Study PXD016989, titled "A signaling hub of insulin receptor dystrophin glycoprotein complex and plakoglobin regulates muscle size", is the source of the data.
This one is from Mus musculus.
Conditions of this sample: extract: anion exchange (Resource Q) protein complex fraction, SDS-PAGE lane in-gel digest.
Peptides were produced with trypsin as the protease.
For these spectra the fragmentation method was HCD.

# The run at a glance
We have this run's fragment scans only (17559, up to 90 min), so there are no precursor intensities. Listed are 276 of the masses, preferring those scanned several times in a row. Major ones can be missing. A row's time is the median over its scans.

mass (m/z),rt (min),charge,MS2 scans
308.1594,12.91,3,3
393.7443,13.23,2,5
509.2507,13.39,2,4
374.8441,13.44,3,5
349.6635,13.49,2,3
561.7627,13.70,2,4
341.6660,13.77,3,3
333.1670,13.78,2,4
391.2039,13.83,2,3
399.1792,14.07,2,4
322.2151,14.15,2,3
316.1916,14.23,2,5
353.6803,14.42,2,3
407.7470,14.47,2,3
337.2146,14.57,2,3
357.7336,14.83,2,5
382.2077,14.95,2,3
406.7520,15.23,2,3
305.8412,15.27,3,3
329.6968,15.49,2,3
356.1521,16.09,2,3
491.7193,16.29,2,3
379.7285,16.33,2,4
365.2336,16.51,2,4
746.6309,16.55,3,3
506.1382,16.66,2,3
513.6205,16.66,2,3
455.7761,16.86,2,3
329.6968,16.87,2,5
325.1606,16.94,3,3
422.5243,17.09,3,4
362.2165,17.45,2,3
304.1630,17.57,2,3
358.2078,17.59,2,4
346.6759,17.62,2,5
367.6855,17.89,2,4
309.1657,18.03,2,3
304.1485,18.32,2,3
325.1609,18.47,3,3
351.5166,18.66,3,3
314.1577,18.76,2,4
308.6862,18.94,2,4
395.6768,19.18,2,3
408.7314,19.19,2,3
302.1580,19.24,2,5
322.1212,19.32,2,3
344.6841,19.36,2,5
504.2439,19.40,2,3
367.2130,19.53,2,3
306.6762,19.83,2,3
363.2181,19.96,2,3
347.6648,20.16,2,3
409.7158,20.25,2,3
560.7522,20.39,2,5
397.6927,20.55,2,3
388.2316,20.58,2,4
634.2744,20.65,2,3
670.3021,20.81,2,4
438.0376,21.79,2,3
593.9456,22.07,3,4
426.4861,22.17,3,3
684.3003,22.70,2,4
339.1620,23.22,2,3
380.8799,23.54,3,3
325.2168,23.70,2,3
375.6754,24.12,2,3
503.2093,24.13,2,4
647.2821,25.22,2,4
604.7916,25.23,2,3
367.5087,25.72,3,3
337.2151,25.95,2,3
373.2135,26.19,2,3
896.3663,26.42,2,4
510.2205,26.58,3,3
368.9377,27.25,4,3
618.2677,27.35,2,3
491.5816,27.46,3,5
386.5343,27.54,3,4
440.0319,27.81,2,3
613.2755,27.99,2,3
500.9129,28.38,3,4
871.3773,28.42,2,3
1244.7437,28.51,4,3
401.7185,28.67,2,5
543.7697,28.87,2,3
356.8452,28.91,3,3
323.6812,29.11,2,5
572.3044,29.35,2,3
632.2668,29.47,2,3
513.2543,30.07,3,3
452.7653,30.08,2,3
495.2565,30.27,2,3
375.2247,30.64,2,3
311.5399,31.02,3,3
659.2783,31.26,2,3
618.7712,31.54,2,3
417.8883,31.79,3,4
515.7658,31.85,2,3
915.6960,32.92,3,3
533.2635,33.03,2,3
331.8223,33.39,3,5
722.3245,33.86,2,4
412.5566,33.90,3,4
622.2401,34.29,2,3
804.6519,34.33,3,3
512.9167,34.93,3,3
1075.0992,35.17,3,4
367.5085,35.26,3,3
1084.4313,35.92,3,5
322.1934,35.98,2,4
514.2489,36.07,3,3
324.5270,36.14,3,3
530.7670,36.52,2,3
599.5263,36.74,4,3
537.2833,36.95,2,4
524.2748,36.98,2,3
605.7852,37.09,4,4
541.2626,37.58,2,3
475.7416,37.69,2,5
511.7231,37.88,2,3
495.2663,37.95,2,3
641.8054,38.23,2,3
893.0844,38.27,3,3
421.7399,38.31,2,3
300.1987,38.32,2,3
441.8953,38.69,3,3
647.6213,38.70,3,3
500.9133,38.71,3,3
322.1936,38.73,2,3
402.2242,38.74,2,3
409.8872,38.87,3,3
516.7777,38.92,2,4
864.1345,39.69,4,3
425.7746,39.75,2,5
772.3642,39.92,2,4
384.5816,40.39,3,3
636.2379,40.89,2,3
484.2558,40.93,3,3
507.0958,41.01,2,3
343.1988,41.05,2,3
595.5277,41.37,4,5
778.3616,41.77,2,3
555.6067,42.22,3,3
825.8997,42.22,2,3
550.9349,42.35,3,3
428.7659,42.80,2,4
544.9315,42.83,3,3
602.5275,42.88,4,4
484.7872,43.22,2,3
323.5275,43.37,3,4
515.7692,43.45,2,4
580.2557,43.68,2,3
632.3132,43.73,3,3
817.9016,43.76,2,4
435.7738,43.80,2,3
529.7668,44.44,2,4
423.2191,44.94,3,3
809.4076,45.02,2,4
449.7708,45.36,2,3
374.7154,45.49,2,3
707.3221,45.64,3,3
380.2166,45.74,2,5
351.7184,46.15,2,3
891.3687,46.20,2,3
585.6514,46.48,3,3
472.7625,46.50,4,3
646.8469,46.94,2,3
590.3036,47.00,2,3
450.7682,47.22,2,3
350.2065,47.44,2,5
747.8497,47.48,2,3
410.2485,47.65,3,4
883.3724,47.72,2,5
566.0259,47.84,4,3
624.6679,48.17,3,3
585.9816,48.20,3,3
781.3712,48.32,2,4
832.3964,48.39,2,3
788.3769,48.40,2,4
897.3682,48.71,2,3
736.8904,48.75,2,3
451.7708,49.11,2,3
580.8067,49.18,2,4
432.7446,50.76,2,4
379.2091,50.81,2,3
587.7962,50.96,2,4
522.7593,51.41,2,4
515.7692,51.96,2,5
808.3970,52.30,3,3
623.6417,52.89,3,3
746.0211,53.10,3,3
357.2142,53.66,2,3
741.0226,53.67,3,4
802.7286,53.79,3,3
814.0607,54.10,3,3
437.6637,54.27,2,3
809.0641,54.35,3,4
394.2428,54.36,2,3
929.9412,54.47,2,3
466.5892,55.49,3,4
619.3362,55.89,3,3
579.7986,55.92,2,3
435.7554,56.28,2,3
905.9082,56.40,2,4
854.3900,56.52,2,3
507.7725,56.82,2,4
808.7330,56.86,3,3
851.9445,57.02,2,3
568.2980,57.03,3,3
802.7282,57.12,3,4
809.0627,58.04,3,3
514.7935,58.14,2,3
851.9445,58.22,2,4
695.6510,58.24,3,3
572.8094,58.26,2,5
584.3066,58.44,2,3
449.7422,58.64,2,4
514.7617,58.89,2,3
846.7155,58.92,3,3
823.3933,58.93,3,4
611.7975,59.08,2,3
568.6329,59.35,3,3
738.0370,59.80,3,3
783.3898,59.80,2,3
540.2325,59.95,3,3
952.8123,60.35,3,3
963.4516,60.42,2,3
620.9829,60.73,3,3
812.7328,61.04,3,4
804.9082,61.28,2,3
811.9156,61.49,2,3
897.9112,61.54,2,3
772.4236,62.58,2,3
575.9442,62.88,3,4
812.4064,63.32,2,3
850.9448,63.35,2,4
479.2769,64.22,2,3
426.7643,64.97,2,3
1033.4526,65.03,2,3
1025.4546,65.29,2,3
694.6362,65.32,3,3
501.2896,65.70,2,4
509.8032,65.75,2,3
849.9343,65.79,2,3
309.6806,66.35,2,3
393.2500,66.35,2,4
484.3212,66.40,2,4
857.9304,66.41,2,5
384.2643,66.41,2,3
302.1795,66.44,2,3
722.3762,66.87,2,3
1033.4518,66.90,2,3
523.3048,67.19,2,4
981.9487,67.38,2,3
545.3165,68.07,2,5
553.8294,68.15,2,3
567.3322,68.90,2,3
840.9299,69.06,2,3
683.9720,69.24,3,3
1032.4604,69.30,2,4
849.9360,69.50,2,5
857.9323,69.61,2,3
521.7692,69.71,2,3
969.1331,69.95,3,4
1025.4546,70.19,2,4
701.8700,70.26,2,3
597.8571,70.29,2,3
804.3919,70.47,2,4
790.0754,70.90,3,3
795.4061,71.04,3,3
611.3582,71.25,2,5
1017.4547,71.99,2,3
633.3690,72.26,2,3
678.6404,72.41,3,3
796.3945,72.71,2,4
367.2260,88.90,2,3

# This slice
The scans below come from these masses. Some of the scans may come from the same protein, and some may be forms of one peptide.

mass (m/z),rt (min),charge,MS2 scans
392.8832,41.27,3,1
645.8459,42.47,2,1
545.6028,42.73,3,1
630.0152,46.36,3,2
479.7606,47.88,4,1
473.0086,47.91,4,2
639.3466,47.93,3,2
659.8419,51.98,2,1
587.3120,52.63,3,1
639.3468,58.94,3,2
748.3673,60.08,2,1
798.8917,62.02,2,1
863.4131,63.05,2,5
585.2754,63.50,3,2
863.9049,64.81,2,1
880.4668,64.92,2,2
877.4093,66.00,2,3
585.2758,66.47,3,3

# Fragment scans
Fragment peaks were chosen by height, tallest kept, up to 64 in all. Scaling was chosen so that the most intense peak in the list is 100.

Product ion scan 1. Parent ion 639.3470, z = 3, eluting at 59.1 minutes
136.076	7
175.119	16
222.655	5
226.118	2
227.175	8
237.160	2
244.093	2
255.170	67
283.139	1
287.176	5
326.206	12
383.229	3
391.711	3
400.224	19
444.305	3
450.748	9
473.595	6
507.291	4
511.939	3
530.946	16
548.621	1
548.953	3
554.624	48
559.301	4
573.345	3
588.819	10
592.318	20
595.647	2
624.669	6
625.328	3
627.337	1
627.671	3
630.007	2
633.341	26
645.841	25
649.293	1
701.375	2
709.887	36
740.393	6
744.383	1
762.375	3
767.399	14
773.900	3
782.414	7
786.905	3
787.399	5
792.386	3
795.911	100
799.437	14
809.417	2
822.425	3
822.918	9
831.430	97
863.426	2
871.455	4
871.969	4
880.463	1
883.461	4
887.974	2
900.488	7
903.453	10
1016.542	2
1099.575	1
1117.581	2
What each peak is: {"y13++": 795.911, "y14++": 831.430, "b2+": 255.170, "y14+++": 554.624, "y11++": 709.887, "parent-H2O+++": 633.341, "y10++": 645.841, "y15+++": 592.318, "y6++": 400.224, "y13+++": 530.946, "y1+": 175.119, "y12++": 767.399, "y6+": 799.437, "b3+": 326.206, "b8+": 903.453, "y9++": 588.819, "y7++": 450.748, "y14-NH3++": 822.918, "a2+": 227.175, "y6-NH3+": 782.414, "imm(Y)": 136.076, "y7+": 900.488, "b7+": 740.393, "y3++": 222.655, "y13-NH3++": 787.399, "y4++": 287.176, "y8++": 507.291, "b15++": 871.455, "y7-NH3+": 883.461, "b10++": 559.301, "y13-H2O++": 786.905, "y6-NH3++": 391.711, "b4+": 383.229, "y3+": 444.305, "internal PEELR": 625.328, "y4+": 573.345, "y14-H2O++": 822.425, "y11-NH3++": 701.375, "b2-H2O+": 237.160, "b10+": 1117.581, "y15++": 887.974, "b9+": 1016.542, "internal AGD": 244.093, "b10-H2O+": 1099.575}
Top candidate: [Formyl]-ILAGDKNYITPEELRR
Confidence: 85%

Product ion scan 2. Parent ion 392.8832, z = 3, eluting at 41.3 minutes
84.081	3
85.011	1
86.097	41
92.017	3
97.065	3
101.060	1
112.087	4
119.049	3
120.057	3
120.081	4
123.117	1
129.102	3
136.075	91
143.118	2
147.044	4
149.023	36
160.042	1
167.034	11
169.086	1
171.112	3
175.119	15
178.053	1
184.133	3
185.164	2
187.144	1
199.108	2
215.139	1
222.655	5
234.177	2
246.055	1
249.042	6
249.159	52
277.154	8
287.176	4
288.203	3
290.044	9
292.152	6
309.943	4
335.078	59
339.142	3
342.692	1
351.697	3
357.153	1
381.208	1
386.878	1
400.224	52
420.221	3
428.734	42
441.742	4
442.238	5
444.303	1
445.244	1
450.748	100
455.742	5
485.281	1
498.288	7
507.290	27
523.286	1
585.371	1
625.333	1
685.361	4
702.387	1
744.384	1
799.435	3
Against scan 1, this peptide measures about 739.39 Da lighter. The peaks in common include that scan's y1+, y3+, y3++, y4++, y6+, y6++, y7++ and y8++. Shifted by that mass: that scan's b9+ to 277.154 (b2+ here).
What each peak is: {"y7++": 450.748, "imm(Y)": 136.075, "a2+": 249.159, "y6++": 400.224, "imm(L/I)": 86.097, "y8++": 507.290, "y1+": 175.119, "b2+": 277.154, "y8-H2O++": 498.288, "y3++": 222.655, "y7-NH3++": 442.238, "y4++": 287.176, "y7-H2O++": 441.742, "imm(R-NH3)": 112.087, "y5-NH3+": 685.361, "y5++": 351.697, "y6+": 799.435, "internal TP-CO": 171.112, "internal TP": 199.108, "internal IT": 215.139, "y5+": 702.387, "y3+": 444.303, "parent-H2O+++": 386.878, "internal PEELR": 625.333, "internal IT-CO": 187.144, "y5-H2O++": 342.692}
Top candidate: YITPEELRR
Confidence: 99%

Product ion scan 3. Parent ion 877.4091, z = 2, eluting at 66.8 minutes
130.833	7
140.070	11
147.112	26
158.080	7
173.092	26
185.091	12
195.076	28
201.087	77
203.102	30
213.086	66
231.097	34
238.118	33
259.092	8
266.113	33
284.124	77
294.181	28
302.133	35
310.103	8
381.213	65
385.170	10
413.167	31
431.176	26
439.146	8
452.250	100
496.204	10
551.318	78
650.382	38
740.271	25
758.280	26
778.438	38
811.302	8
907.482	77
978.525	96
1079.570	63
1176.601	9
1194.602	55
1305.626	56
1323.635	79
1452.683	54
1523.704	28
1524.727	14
What each peak is: {"y4+": 452.250, "y9+": 978.525, "y12+": 1323.635, "y5+": 551.318, "internal AE": 201.087, "b3-H2O+": 284.124, "y8+": 907.482, "b2-H2O+": 213.086, "y3+": 381.213, "y10+": 1079.570, "y12-H2O+": 1305.626, "y11+": 1194.602, "y13+": 1452.683, "y6+": 650.382, "y7+": 778.438, "b3+": 302.133, "b2+": 231.097, "b4-H2O+": 413.167, "a2+": 203.102, "y2+": 294.181, "y14+": 1523.704, "b7-H2O+": 758.280, "y1+": 147.112, "internal TA": 173.092, "b4+": 431.176, "y11-H2O+": 1176.601, "internal ET[Formyl]": 259.092}
Top candidate: ETAET[Formyl]DTAEQVVASFK
Confidence: 90%

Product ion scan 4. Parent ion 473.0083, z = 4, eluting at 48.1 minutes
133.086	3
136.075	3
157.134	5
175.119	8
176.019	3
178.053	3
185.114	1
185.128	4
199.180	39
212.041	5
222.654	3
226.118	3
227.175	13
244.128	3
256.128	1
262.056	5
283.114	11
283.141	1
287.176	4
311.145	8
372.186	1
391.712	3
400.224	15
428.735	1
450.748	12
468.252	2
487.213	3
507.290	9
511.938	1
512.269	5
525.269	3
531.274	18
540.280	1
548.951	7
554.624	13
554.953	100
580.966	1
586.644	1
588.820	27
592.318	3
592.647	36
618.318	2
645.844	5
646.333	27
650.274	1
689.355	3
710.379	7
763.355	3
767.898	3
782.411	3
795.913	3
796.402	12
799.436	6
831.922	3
Against scan 1, this peptide measures about 27.02 Da lighter. Recurring here: scan 1's y1+, y3++, y4++, y6+, y6++, y7++, y8++ and y9++.
What each peak is: {"y14+++": 554.953, "a2+": 199.180, "y15+++": 592.647, "y9++": 588.820, "y10++": 646.333, "y13+++": 531.274, "y6++": 400.224, "b2+": 227.175, "y7++": 450.748, "y13++": 796.402, "y8++": 507.290, "y1+": 175.119, "y11++": 710.379, "y6+": 799.436, "y12+++": 512.269, "internal LA-CO": 157.134, "y4++": 287.176, "internal LA": 185.128, "y12++": 767.898, "internal DK": 244.128, "y3++": 222.654, "y6-NH3++": 391.712, "y14++": 831.922, "imm(Y)": 136.075, "y6-NH3+": 782.411, "internal AGDK": 372.186}
Top candidate: ILAGDKN[Deamidated]YITPEELRR
Confidence: 95%

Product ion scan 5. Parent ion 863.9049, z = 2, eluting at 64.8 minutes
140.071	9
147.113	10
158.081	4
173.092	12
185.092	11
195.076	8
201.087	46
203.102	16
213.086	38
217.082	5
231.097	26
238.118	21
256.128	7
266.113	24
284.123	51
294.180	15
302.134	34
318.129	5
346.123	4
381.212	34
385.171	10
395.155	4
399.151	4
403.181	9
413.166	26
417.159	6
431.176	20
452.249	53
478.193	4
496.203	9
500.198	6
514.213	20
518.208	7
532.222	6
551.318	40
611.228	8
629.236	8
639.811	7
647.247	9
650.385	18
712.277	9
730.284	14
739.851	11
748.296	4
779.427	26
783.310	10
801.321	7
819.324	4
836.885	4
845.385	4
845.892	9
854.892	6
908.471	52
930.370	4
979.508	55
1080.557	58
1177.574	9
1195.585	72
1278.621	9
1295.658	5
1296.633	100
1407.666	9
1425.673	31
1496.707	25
Against scan 3, this peptide measures about 27.01 Da lighter. Recurring here: scan 3's b3+, b4+, y1+, y2+, y3+, y4+, y5+ and y6+. Shifted by that mass: that scan's y12+ to 1296.633, y13+ to 1425.673, y14+ to 1496.707.
What each peak is: {"y12+": 1296.633, "y11+": 1195.585, "y10+": 1080.557, "y9+": 979.508, "y4+": 452.249, "y8+": 908.471, "b3-H2O+": 284.123, "internal AE": 201.087, "y5+": 551.318, "b2-H2O+": 213.086, "b3+": 302.134, "y3+": 381.212, "y13+": 1425.673, "b4-H2O+": 413.166, "y7+": 779.427, "b2+": 231.097, "y14+": 1496.707, "b4+": 431.176, "b5-H2O+": 514.213, "y6+": 650.385, "a2+": 203.102, "y2+": 294.180, "b7-H2O+": 730.284, "internal TA": 173.092, "y14-H2O++": 739.851, "y1+": 147.113, "y12-H2O+": 1278.621, "y13-H2O+": 1407.666, "a4+": 403.181, "b6+": 647.247, "y11-H2O+": 1177.574, "b6-H2O+": 629.236, "b8-H2O+": 801.321, "y12-H2O++": 639.811, "parent-H2O++": 854.892, "internal AETD": 417.159, "b5+": 532.222, "internal TD": 217.082, "internal TDT": 318.129, "b7+": 748.296, "b9-H2O+": 930.370, "internal ETD": 346.123}
Top candidate: ETAETDTAEQ[Deamidated]VVASFK
Confidence: 99%

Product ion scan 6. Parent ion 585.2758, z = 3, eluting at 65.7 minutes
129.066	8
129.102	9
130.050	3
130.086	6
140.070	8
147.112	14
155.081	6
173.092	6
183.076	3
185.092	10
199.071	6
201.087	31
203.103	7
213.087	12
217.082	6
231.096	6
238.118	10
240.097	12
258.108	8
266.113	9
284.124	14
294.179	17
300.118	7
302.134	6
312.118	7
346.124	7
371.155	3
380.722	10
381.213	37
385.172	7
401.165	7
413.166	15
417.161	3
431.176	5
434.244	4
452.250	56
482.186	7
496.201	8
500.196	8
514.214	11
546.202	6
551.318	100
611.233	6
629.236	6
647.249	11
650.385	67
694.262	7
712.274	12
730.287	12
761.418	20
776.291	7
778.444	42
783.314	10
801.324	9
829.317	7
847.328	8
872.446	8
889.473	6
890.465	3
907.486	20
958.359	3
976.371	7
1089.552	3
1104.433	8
The same neutral mass as scan 3, at another charge. A modification may sit on another residue here, which would move the fragments between the two sites. The peaks in common include scan 3's y1+, y2+, y3+, y4+, y5+, y6+, y7+ and y8+.
What each peak is: {"y5+": 551.318, "y6+": 650.385, "y4+": 452.250, "y7+": 778.444, "y3+": 381.213, "internal AE": 201.087, "y7-NH3+": 761.418, "y8+": 907.486, "y2+": 294.179, "b4-H2O+": 413.166, "b3-H2O+": 284.124, "y1+": 147.112, "b2-H2O+": 213.087, "internal EQ-H2O": 240.097, "b5-H2O+": 514.214, "b6+": 647.249, "y7-H2O++": 380.722, "y1-H2O+": 129.102, "b10+": 1104.433, "b8+": 847.328, "internal EQ": 258.108, "b8-H2O+": 829.317, "b9+": 976.371, "a2+": 203.103, "b7+": 776.291, "internal ETD": 346.124, "b3+": 302.134, "b6-H2O+": 629.236, "b2+": 231.096, "y1-NH3+": 130.086, "internal TD": 217.082, "internal TD-H2O": 199.071, "internal TA": 173.092, "internal TA-H2O": 155.081, "y8-H2O+": 889.473, "b4+": 431.176, "y10-H2O+": 1089.552, "internal AETD": 417.161, "y8-NH3+": 890.465, "internal AE-H2O": 183.076, "b9-H2O+": 958.359}
Top candidate: ETAETDT[Formyl]AEQVVASFK
Confidence: 85%

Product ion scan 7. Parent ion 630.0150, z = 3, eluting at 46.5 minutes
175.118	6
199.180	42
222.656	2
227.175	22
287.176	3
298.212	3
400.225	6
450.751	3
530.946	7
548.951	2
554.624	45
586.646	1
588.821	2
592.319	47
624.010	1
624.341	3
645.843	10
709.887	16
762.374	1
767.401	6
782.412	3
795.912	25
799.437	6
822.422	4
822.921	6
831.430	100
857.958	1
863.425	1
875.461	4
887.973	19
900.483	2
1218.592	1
Relative to scan 4, this peptide measures about 0.98 Da lighter. The peaks in common include that scan's b2+, y1+, y3++, y4++, y6+, y6++, y7++ and y9++. Shifted by that mass, divided by the ion's charge: scan 4's y10++ to 645.843, y11++ to 709.887, y12++ to 767.401, y13++ to 795.912, y13+++ to 530.946.
What each peak is: {"y14++": 831.430, "y15+++": 592.319, "y14+++": 554.624, "a2+": 199.180, "y13++": 795.912, "b2+": 227.175, "y15++": 887.973, "y11++": 709.887, "y10++": 645.843, "y13+++": 530.946, "y1+": 175.118, "y6+": 799.437, "y12++": 767.401, "y14-NH3++": 822.921, "y6++": 400.225, "y14-H2O++": 822.422, "b8+": 875.461, "parent-NH3+++": 624.341, "y4++": 287.176, "b3+": 298.212, "y6-NH3+": 782.412, "y7++": 450.751, "y9++": 588.821, "y7+": 900.483, "y3++": 222.656, "parent-H2O+++": 624.010}
Top candidate: ILAGDKNYITPEELRR
Confidence: 99%

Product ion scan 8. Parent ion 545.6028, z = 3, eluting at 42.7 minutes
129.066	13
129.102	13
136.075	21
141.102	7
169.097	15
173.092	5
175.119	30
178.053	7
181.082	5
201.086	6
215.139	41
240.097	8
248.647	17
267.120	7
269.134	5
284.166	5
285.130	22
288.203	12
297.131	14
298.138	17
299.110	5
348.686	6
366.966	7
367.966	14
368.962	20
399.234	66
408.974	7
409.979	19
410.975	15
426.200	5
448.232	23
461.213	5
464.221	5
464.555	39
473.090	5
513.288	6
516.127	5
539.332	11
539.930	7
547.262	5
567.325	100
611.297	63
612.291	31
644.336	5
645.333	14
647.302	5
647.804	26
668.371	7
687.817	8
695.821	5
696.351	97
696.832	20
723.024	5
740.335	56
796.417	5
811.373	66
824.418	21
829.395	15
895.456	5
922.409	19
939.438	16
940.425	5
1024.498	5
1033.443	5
What each peak is: {"b5+": 567.325, "y6+": 811.373, "b3+": 399.234, "y4+": 611.297, "y5+": 740.335, "y1+": 175.119, "y3+": 448.232, "imm(Y)": 136.075, "b7+": 824.418, "y7-NH3+": 922.409, "b4++": 248.647, "internal PAE": 298.138, "y7+": 939.438, "internal PA": 169.097, "y2+": 288.203, "a5+": 539.332, "parent-NH3+++": 539.930, "internal PA-CO": 141.102, "internal AE": 201.086, "b6++": 348.686, "y7-H2O++": 461.213, "b8+": 895.456, "internal PAEQ": 426.200, "b9+": 1024.498, "b5++": 284.166, "internal AE-CO": 173.092}
Top candidate: RELPAEQAEYC[Carbamidomethyl]IR
Confidence: 99%

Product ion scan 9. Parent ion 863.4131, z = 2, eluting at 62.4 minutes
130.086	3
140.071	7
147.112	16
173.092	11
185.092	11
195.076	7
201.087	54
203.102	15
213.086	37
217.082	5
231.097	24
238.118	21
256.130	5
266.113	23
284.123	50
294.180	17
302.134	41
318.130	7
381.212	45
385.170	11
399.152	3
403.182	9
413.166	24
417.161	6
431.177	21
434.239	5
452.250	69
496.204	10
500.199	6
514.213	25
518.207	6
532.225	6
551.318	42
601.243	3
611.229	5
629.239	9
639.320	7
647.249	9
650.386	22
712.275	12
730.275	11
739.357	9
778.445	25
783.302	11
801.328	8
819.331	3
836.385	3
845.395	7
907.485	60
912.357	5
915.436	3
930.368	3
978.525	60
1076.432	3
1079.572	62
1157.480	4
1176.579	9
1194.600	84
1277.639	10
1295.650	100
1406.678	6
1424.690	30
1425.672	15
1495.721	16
Compared with scan 5, this peptide measures about 0.98 Da lighter. The peaks in common include that scan's b5+, b6+, y1+, y2+, y3+, y4+, y5+ and y6+. Shifted by that mass: that scan's y7+ to 778.445, y8+ to 907.485, y9+ to 978.525, y10+ to 1079.572, y11+ to 1194.600.
What each peak is: {"y12+": 1295.650, "y11+": 1194.600, "y4+": 452.250, "y10+": 1079.572, "y9+": 978.525, "y8+": 907.485, "internal AE": 201.087, "b3-H2O+": 284.123, "y3+": 381.212, "y5+": 551.318, "b3+": 302.134, "b2-H2O+": 213.086, "y13+": 1424.690, "y7+": 778.445, "b5-H2O+": 514.213, "b4-H2O+": 413.166, "b2+": 231.097, "y6+": 650.386, "b4+": 431.177, "y2+": 294.180, "y1+": 147.112, "y14+": 1495.721, "a2+": 203.102, "internal TA": 173.092, "y12-H2O+": 1277.639, "y14-H2O++": 739.357, "a4+": 403.182, "y11-H2O+": 1176.579, "b6-H2O+": 629.239, "b6+": 647.249, "b8-H2O+": 801.328, "y12-H2O++": 639.320, "internal TDT": 318.130, "y13-H2O+": 1406.678, "b5+": 532.225, "internal AETD": 417.161, "y4-H2O+": 434.239, "internal TD": 217.082, "y1-NH3+": 130.086, "b10+": 1076.432, "b9-H2O+": 930.368, "b8+": 819.331}
Top candidate: ETAETDTAEQVVASFK
Confidence: 99%

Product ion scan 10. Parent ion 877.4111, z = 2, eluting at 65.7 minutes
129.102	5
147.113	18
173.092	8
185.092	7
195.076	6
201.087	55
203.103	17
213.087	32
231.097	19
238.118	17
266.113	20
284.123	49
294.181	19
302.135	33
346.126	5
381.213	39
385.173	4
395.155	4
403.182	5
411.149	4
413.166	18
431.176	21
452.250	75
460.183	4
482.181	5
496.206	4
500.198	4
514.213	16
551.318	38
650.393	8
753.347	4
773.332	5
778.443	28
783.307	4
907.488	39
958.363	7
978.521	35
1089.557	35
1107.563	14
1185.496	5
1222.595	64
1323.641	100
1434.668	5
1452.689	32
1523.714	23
Same neutral mass as scan 6, at another charge and at about the same time. Shared peaks include scan 6's y1+, y2+, y3+, y4+, y5+, y6+, y7+ and y8+.
What each peak is: {"y12+": 1323.641, "y4+": 452.250, "y11+": 1222.595, "internal AE": 201.087, "b3-H2O+": 284.123, "y3+": 381.213, "y8+": 907.488, "y5+": 551.318, "y10-H2O+": 1089.557, "y9+": 978.521, "b3+": 302.135, "b2-H2O+": 213.087, "y13+": 1452.689, "y7+": 778.443, "y14+": 1523.714, "b4+": 431.176, "y2+": 294.181, "b2+": 231.097, "y1+": 147.113, "b4-H2O+": 413.166, "a2+": 203.103, "b5-H2O+": 514.213, "y10+": 1107.563, "y6+": 650.393, "internal TA": 173.092, "b9-H2O+": 958.363, "a4+": 403.182, "y13-H2O+": 1434.668, "y1-H2O+": 129.102, "b11-H2O+": 1185.496, "internal ETD": 346.126}
Top candidate: ETAETDT[Formyl]AEQVVASFK
Confidence: 90%

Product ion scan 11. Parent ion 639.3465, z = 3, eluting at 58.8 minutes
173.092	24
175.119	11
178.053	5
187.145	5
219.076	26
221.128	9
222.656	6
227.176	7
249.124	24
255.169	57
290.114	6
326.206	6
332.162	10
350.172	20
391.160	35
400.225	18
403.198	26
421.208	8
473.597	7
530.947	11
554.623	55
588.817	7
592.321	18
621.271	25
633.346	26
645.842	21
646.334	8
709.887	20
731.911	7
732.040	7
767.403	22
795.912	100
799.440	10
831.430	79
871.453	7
The same precursor as scan 1 and at about the same time. Shared peaks include that scan's y10++, y11++, y12++, y13++, y13+++, y14++, y14+++ and y15+++.
What each peak is: {"y13++": 795.912, "y14++": 831.430, "b2+": 255.169, "y14+++": 554.623, "parent-H2O+++": 633.346, "y12++": 767.403, "y10++": 645.842, "y11++": 709.887, "y15+++": 592.321, "y6++": 400.225, "y13+++": 530.947, "y1+": 175.119, "y6+": 799.440, "y9++": 588.817, "a2+": 227.176, "b15++": 871.453, "b3+": 326.206, "y3++": 222.656}
Top candidate: [Formyl]-ILAGDKNYITPEELRR
Confidence: 85%

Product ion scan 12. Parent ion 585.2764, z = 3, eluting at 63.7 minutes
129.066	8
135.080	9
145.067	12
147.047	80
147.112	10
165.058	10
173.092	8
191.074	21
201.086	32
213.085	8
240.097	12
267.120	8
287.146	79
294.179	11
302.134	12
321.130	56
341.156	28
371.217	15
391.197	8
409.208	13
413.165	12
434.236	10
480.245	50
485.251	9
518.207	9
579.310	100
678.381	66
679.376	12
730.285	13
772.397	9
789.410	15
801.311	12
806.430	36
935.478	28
The same neutral mass as scan 10, in a different charge state, but 2 min earlier. A modification may sit on another residue here, which would move the fragments between the two sites. The peaks in common include scan 10's b3+, y1+ and y2+.
What each peak is: {"y5+": 579.310, "y6+": 678.381, "y4+": 480.245, "y7+": 806.430, "internal AE": 201.086, "y8+": 935.478, "y7-NH3+": 789.410, "b7-H2O+": 730.285, "y3+": 409.208, "b3+": 302.134, "b4-H2O+": 413.165, "b8-H2O+": 801.311, "y2+": 294.179, "y1+": 147.112, "internal TA": 173.092, "b2-H2O+": 213.085, "y3-H2O+": 391.197}
Top candidate: ETAETDTAEQVVAS[Formyl]FK
Confidence: 90%

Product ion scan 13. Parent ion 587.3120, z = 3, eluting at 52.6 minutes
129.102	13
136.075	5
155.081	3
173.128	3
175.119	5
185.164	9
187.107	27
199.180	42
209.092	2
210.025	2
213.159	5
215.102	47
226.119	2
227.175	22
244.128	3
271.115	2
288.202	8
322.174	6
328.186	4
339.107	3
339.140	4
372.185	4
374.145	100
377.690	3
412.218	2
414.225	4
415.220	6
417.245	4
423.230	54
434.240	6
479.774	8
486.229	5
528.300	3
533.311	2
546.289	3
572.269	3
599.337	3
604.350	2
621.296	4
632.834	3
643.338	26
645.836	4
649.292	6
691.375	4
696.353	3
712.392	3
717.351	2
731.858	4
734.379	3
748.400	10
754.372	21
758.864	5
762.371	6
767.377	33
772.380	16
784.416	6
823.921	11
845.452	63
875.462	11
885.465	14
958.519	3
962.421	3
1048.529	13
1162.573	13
Compared with scan 11, this peptide measures about 156.10 Da lighter. The peaks in common include that scan's y1+. Shifted by that mass, divided by the ion's charge: scan 11's y6+ to 643.338 (y5+ here), y6++ to 322.174 (y5++ here).
What each peak is: {"a2+": 199.180, "y13++": 767.377, "y5+": 643.338, "b2+": 227.175, "y6-H2O+": 754.372, "y6+": 772.380, "y7+": 885.465, "y9+": 1162.573, "y8+": 1048.529, "b8+": 875.462, "y14++": 823.921, "y2+": 288.202, "y5++": 322.174, "imm(Y)": 136.075, "y13-NH3++": 758.864, "y1+": 175.119, "internal AGDK": 372.185, "y12++": 731.858, "y10++": 645.836, "y3+": 417.245, "y6-H2O++": 377.690, "y4+": 546.289, "b7+": 712.392}
Top candidate: ILAGDKNYIT[Formyl]PEELR
Confidence: 90%

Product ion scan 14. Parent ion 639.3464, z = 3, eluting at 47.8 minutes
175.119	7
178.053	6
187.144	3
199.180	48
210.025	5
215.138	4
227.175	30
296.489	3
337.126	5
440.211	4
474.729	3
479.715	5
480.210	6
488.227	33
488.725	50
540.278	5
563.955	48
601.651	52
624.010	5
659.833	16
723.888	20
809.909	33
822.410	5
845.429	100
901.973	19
What each peak is: {"y14++": 845.429, "y15+++": 601.651, "a2+": 199.180, "y14+++": 563.955, "y13++": 809.909, "b2+": 227.175, "y11++": 723.888, "y15++": 901.973, "y1+": 175.119, "y13+++": 540.278}
Top candidate: ILAGDKNYIT[Formyl]PEELRR
Confidence: 35%

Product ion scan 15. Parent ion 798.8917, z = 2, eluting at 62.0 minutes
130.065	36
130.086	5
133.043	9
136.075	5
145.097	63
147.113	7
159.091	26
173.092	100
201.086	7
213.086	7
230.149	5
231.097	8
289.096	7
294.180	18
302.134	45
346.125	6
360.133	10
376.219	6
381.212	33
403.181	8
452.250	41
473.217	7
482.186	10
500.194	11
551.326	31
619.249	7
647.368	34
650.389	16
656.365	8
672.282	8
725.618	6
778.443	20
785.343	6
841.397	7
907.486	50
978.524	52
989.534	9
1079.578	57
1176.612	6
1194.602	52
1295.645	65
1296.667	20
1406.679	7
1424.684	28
Against scan 9, this peptide measures about 129.04 Da lighter. Recurring here: scan 9's y6+, y7+, y8+, y9+, y10+, y11+, y12+ and y13+. Shifted by that mass: that scan's b3+ to 173.092 (b2+ here), b4+ to 302.134 (b3+ here), b5+ to 403.181 (b4+ here).
What each peak is: {"b2+": 173.092, "y12+": 1295.645, "a2+": 145.097, "y10+": 1079.578, "y9+": 978.524, "y11+": 1194.602, "y8+": 907.486, "b3+": 302.134, "y4+": 452.250, "y3+": 381.212, "y13+": 1424.684, "y7+": 778.443, "y2+": 294.180, "y6+": 650.389, "b5-H2O+": 500.194, "b4+": 403.181, "b7-H2O+": 672.282, "internal ET": 231.097, "y1+": 147.113, "internal ET-H2O": 213.086, "internal AE": 201.086, "b6+": 619.249, "y13-H2O+": 1406.679, "internal ETD": 346.125, "y1-NH3+": 130.086}
Top candidate: TAETDTAEQVVASFK
Confidence: 99%

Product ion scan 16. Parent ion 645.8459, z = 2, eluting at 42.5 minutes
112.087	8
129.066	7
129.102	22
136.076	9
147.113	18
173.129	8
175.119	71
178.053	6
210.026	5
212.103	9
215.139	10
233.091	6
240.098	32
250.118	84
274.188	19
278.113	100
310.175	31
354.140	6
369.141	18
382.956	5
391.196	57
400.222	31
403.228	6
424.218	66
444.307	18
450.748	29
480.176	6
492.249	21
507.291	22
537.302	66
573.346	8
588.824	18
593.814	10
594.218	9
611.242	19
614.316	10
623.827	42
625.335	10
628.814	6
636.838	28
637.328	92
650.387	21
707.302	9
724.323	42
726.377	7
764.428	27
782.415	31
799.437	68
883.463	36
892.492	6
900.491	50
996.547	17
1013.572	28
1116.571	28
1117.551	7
Relative to scan 2, this peptide measures about 114.05 Da heavier. The peaks in common include scan 2's y1+, y3+, y6+, y6++, y7++ and y8++. Shifted by that mass: scan 2's b2+ to 391.196 (b3+ here).
What each peak is: {"b2+": 278.113, "parent-NH3++": 637.328, "a2+": 250.118, "y1+": 175.119, "y6+": 799.437, "b3+": 391.196, "y7+": 900.491, "y7-NH3+": 883.463, "y6-NH3+": 782.415, "y6++": 400.222, "y7++": 450.748, "b9+": 1116.571, "y8+": 1013.572, "parent-H2O++": 636.838, "y8++": 507.291, "b4+": 492.249, "y9++": 588.824, "y3+": 444.307, "y8-NH3+": 996.547, "internal IT": 215.139, "imm(Y)": 136.076, "y4+": 573.346, "imm(R-NH3)": 112.087}
Top candidate: NYITPEELRR
Confidence: 99%

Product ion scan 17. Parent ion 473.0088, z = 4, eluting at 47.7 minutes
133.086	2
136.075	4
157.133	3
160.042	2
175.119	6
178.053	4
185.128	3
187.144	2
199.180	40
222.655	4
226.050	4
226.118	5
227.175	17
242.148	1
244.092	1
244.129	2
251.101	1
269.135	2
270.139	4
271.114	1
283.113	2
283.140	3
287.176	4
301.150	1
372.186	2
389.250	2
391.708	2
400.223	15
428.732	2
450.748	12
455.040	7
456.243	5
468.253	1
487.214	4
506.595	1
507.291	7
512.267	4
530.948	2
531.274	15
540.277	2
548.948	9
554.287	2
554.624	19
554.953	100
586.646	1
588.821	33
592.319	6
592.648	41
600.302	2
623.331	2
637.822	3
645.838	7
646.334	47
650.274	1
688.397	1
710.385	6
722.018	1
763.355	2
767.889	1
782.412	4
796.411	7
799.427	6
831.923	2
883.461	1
The same precursor as scan 4 and at about the same time. Shared peaks include scan 4's y11++, y12++, y12+++, y13++, y13+++, y14++, y14+++ and y15+++.
What each peak is: {"y14+++": 554.953, "y10++": 646.334, "y15+++": 592.648, "a2+": 199.180, "y9++": 588.821, "b2+": 227.175, "y13+++": 531.274, "y6++": 400.223, "y7++": 450.748, "y13++": 796.411, "y8++": 507.291, "y11++": 710.385, "y1+": 175.119, "y12+++": 512.267, "y3++": 222.655, "y6-NH3+": 782.412, "imm(Y)": 136.075, "y4++": 287.176, "internal LA-CO": 157.133, "y10-NH3++": 637.822, "internal LA": 185.128, "internal AGDK": 372.186, "y6-NH3++": 391.708, "y14++": 831.923, "internal DK": 244.129, "internal GDK": 301.150, "y12++": 767.889, "y7-NH3+": 883.461, "internal LAG": 242.148, "internal AGD": 244.092}
Top candidate: ILAGDKN[Deamidated]YITPEELRR
Confidence: 98%

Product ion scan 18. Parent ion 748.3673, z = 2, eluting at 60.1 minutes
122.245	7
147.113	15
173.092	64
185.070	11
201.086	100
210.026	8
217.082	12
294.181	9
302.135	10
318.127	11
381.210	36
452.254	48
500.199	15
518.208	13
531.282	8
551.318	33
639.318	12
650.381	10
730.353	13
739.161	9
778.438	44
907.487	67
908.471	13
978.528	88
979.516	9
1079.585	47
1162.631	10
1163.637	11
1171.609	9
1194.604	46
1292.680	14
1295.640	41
Compared with scan 15, this peptide measures about 101.05 Da lighter. Recurring here: that scan's y4+, y6+, y7+, y8+, y9+, y10+, y11+ and y12+. Moved by the same mass: that scan's b3+ to 201.086 (b2+ here), b4+ to 302.135 (b3+ here), b6+ to 518.208 (b5+ here).
What each peak is: {"b2+": 201.086, "y9+": 978.528, "y8+": 907.487, "a2+": 173.092, "y4+": 452.254, "y10+": 1079.585, "y11+": 1194.604, "y7+": 778.438, "y12+": 1295.640, "y3+": 381.210, "y5+": 551.318, "b5-H2O+": 500.199, "y1+": 147.113, "b5+": 518.208, "internal TD": 217.082, "y12-H2O++": 639.318, "internal TDT": 318.127, "b3+": 302.135, "y6+": 650.381, "y2+": 294.181, "y10-H2O++": 531.282}
Top candidate: AETDTAEQVVASFK
Confidence: 99%

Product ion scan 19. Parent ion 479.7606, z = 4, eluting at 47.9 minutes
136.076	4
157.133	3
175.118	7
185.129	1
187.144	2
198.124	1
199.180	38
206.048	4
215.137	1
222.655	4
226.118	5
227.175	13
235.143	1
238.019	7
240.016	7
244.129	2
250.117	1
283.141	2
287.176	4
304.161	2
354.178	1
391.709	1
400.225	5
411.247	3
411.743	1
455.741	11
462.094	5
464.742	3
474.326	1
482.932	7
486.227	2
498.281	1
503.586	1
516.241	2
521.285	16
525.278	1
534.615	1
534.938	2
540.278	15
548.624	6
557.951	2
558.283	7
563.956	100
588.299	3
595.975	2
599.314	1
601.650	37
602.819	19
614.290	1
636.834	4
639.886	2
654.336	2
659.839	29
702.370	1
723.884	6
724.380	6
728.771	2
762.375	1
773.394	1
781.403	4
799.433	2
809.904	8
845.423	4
The same neutral mass as scan 11, in a different charge state, but 11 min earlier. A modification may sit on another residue here, which would move the fragments between the two sites. The peaks in common include scan 11's y1+, y3++, y6+ and y6++.
What each peak is: {"y14+++": 563.956, "a2+": 199.180, "y15+++": 601.650, "y10++": 659.839, "y9++": 602.819, "y8++": 521.285, "y13+++": 540.278, "b2+": 227.175, "y7-H2O++": 455.741, "y13++": 809.904, "y1+": 175.118, "y11+++": 482.932, "y11++ iso1": 724.380, "y11++": 723.884, "y6++": 400.225, "y12++": 781.403, "y14++": 845.423, "y4++": 287.176, "y3++": 222.655, "imm(Y)": 136.076, "internal LA-CO": 157.133, "y7++": 464.742, "internal DK": 244.129, "y6+": 799.433, "internal LA": 185.129, "b11-NH3++": 599.314, "y6-NH3++": 391.709}
Top candidate: ILAGDKNYIT[Formyl]PEELRR
Confidence: 90%

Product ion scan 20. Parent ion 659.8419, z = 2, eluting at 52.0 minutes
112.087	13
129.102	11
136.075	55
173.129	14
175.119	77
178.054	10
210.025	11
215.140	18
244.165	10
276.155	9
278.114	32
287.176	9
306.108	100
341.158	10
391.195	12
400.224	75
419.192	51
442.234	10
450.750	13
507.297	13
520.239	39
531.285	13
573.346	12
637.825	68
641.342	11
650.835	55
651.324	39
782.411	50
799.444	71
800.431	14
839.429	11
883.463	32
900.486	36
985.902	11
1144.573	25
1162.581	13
Compared with scan 16, this peptide measures about 27.99 Da heavier. Shared peaks include scan 16's y1+, y4+, y6+, y6++, y7+, y7++ and y8++. Moved by the same mass: scan 16's b2+ to 306.108, b3+ to 419.192, b4+ to 520.239, b9+ to 1144.573.
What each peak is: {"b2+": 306.108, "y1+": 175.119, "y6++": 400.224, "y6+": 799.444, "imm(Y)": 136.075, "parent-H2O++": 650.835, "b3+": 419.192, "y6-NH3+": 782.411, "parent-NH3++": 651.324, "b4+": 520.239, "y7+": 900.486, "a2+": 278.114, "y7-NH3+": 883.463, "b9+": 1144.573, "internal IT": 215.140, "y8++": 507.297, "y7++": 450.750, "imm(R-NH3)": 112.087, "y4+": 573.346, "a3+": 391.195, "y7-NH3++": 442.234}
Top candidate: [Formyl]-NYITPEELRR
Confidence: 90%

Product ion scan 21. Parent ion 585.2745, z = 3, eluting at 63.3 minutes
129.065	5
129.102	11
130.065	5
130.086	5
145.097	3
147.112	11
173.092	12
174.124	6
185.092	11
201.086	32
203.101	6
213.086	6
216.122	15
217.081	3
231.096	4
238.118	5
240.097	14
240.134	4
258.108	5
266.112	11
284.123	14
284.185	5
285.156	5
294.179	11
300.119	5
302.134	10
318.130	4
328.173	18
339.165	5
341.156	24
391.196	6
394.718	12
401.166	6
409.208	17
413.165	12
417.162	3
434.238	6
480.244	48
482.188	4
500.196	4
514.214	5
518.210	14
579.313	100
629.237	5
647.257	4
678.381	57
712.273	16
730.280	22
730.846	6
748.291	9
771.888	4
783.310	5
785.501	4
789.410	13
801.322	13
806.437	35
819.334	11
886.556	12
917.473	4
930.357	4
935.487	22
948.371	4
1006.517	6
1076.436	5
The same neutral mass as scan 3, in a different charge state, but 3 min earlier. A modification may sit on another residue here, which would move the fragments between the two sites. The peaks in common include scan 3's b2+, b3+, y1+ and y2+.
What each peak is: {"y5+": 579.313, "y6+": 678.381, "y4+": 480.244, "y7+": 806.437, "internal AE": 201.086, "y8+": 935.487, "b7-H2O+": 730.280, "y3+": 409.208, "internal EQ-H2O": 240.097, "b3-H2O+": 284.123, "y7-NH3+": 789.410, "b8-H2O+": 801.322, "y7-H2O++": 394.718, "internal TA": 173.092, "b4-H2O+": 413.165, "y1-H2O+": 129.102, "b8+": 819.334, "y2+": 294.179, "y1+": 147.112, "b3+": 302.134, "b7+": 748.291, "b2-H2O+": 213.086, "a2+": 203.101, "y9+": 1006.517, "y3-H2O+": 391.196, "b5-H2O+": 514.214, "internal EQ": 258.108, "internal TDT-H2O": 300.119, "b6-H2O+": 629.237, "b10+": 1076.436, "y1-NH3+": 130.086, "b9+": 948.371, "y8-H2O+": 917.473, "b6+": 647.257, "b2+": 231.096, "b9-H2O+": 930.357, "internal TDT": 318.130, "internal TA-CO": 145.097, "internal TD": 217.081, "internal AETD": 417.162}
Top candidate: ETAETDTAEQVVAS[Formyl]FK
Confidence: 90%

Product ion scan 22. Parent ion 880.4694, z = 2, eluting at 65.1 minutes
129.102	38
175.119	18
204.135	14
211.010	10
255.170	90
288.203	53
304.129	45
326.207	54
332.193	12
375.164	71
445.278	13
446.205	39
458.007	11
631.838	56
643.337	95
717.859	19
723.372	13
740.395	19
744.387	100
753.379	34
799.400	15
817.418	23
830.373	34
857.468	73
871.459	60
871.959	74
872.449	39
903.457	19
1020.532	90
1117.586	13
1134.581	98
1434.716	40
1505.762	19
Same neutral mass as scan 13, at another charge, but 12 min later. A modification may sit on another residue here, which would move the fragments between the two sites. Recurring here: scan 13's y1+, y2+ and y5+.
What each peak is: {"y6+": 744.387, "y9+": 1134.581, "y5+": 643.337, "b2+": 255.170, "y8+": 1020.532, "parent-NH3++": 871.959, "y7+": 857.468, "parent-H2O++": 871.459, "y10++": 631.838, "b3+": 326.207, "y2+": 288.203, "y12+": 1434.716, "y13++": 753.379, "b8+": 903.457, "y13+": 1505.762, "y12++": 717.859, "b7+": 740.395, "y1+": 175.119, "b7-NH3+": 723.372, "b10+": 1117.586}
Top candidate: [Formyl]-ILAGDKNYITPEELR
Confidence: 90%

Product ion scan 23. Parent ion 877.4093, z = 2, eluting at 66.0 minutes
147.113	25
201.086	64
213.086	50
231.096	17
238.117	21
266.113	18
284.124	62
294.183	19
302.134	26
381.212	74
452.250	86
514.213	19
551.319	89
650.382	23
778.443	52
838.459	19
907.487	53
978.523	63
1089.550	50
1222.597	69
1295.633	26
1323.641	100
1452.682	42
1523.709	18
Same precursor as scan 3. A modification may sit on another residue here, which would move the fragments between the two sites. Recurring here: scan 3's y5+, y6+, y7+, y8+, y9+, y12+, y13+ and y14+.
What each peak is: {"y12+": 1323.641, "y5+": 551.319, "y4+": 452.250, "y3+": 381.212, "y11+": 1222.597, "internal AE": 201.086, "y9+": 978.523, "b3-H2O+": 284.124, "y8+": 907.487, "y7+": 778.443, "y10-H2O+": 1089.550, "b2-H2O+": 213.086, "y13+": 1452.682, "b3+": 302.134, "y1+": 147.113, "y6+": 650.382, "y2+": 294.183, "b5-H2O+": 514.213, "y14+": 1523.709, "b2+": 231.096}
Top candidate: ETAETDT[Formyl]AEQVVASFK
Confidence: 90%

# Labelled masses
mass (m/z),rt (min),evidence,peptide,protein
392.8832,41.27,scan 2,YITPEELRR,Actn3
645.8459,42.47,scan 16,NYITPEELRR,Actn3
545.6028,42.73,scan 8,RELPAEQAEYC[Carbamidomethyl]IR,Actn3
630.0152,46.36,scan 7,ILAGDKNYITPEELRR,Actn3
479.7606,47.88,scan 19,ILAGDKNYIT[Formyl]PEELRR,Actn3
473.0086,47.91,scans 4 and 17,ILAGDKN[Deamidated]YITPEELRR,Actn3
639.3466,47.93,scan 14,ILAGDKNYIT[Formyl]PEELRR (only a guess),"Actn3, if the peptide is right"
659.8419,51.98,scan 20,[Formyl]-NYITPEELRR,Actn3
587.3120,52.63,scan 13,ILAGDKNYIT[Formyl]PEELR,Actn3
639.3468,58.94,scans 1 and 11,[Formyl]-ILAGDKNYITPEELRR,Actn3
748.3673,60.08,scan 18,AETDTAEQVVASFK,Actn3
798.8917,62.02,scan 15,TAETDTAEQVVASFK,Actn3
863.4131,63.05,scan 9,ETAETDTAEQVVASFK,Actn3
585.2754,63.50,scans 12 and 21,ETAETDTAEQVVAS[Formyl]FK,Actn3
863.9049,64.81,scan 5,ETAETDTAEQ[Deamidated]VVASFK,Actn3
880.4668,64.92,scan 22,[Formyl]-ILAGDKNYITPEELR,Actn3
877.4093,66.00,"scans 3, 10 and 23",ETAET[Formyl]DTAEQVVASFK,Actn3
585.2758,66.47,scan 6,ETAETDT[Formyl]AEQVVASFK,Actn3

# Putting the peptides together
- Scans 1, 2, 3, 4, 5, 6, 7, 8, 9, 10, 11, 12, 13, 15, 16, 17, 18, 19, 20, 21, 22 and 23: 8 peptides of Alpha-actinin-3 (Actn3, O88990). These scans cover residues 827-870 of its 900 residues. Scan 14 may belong here too.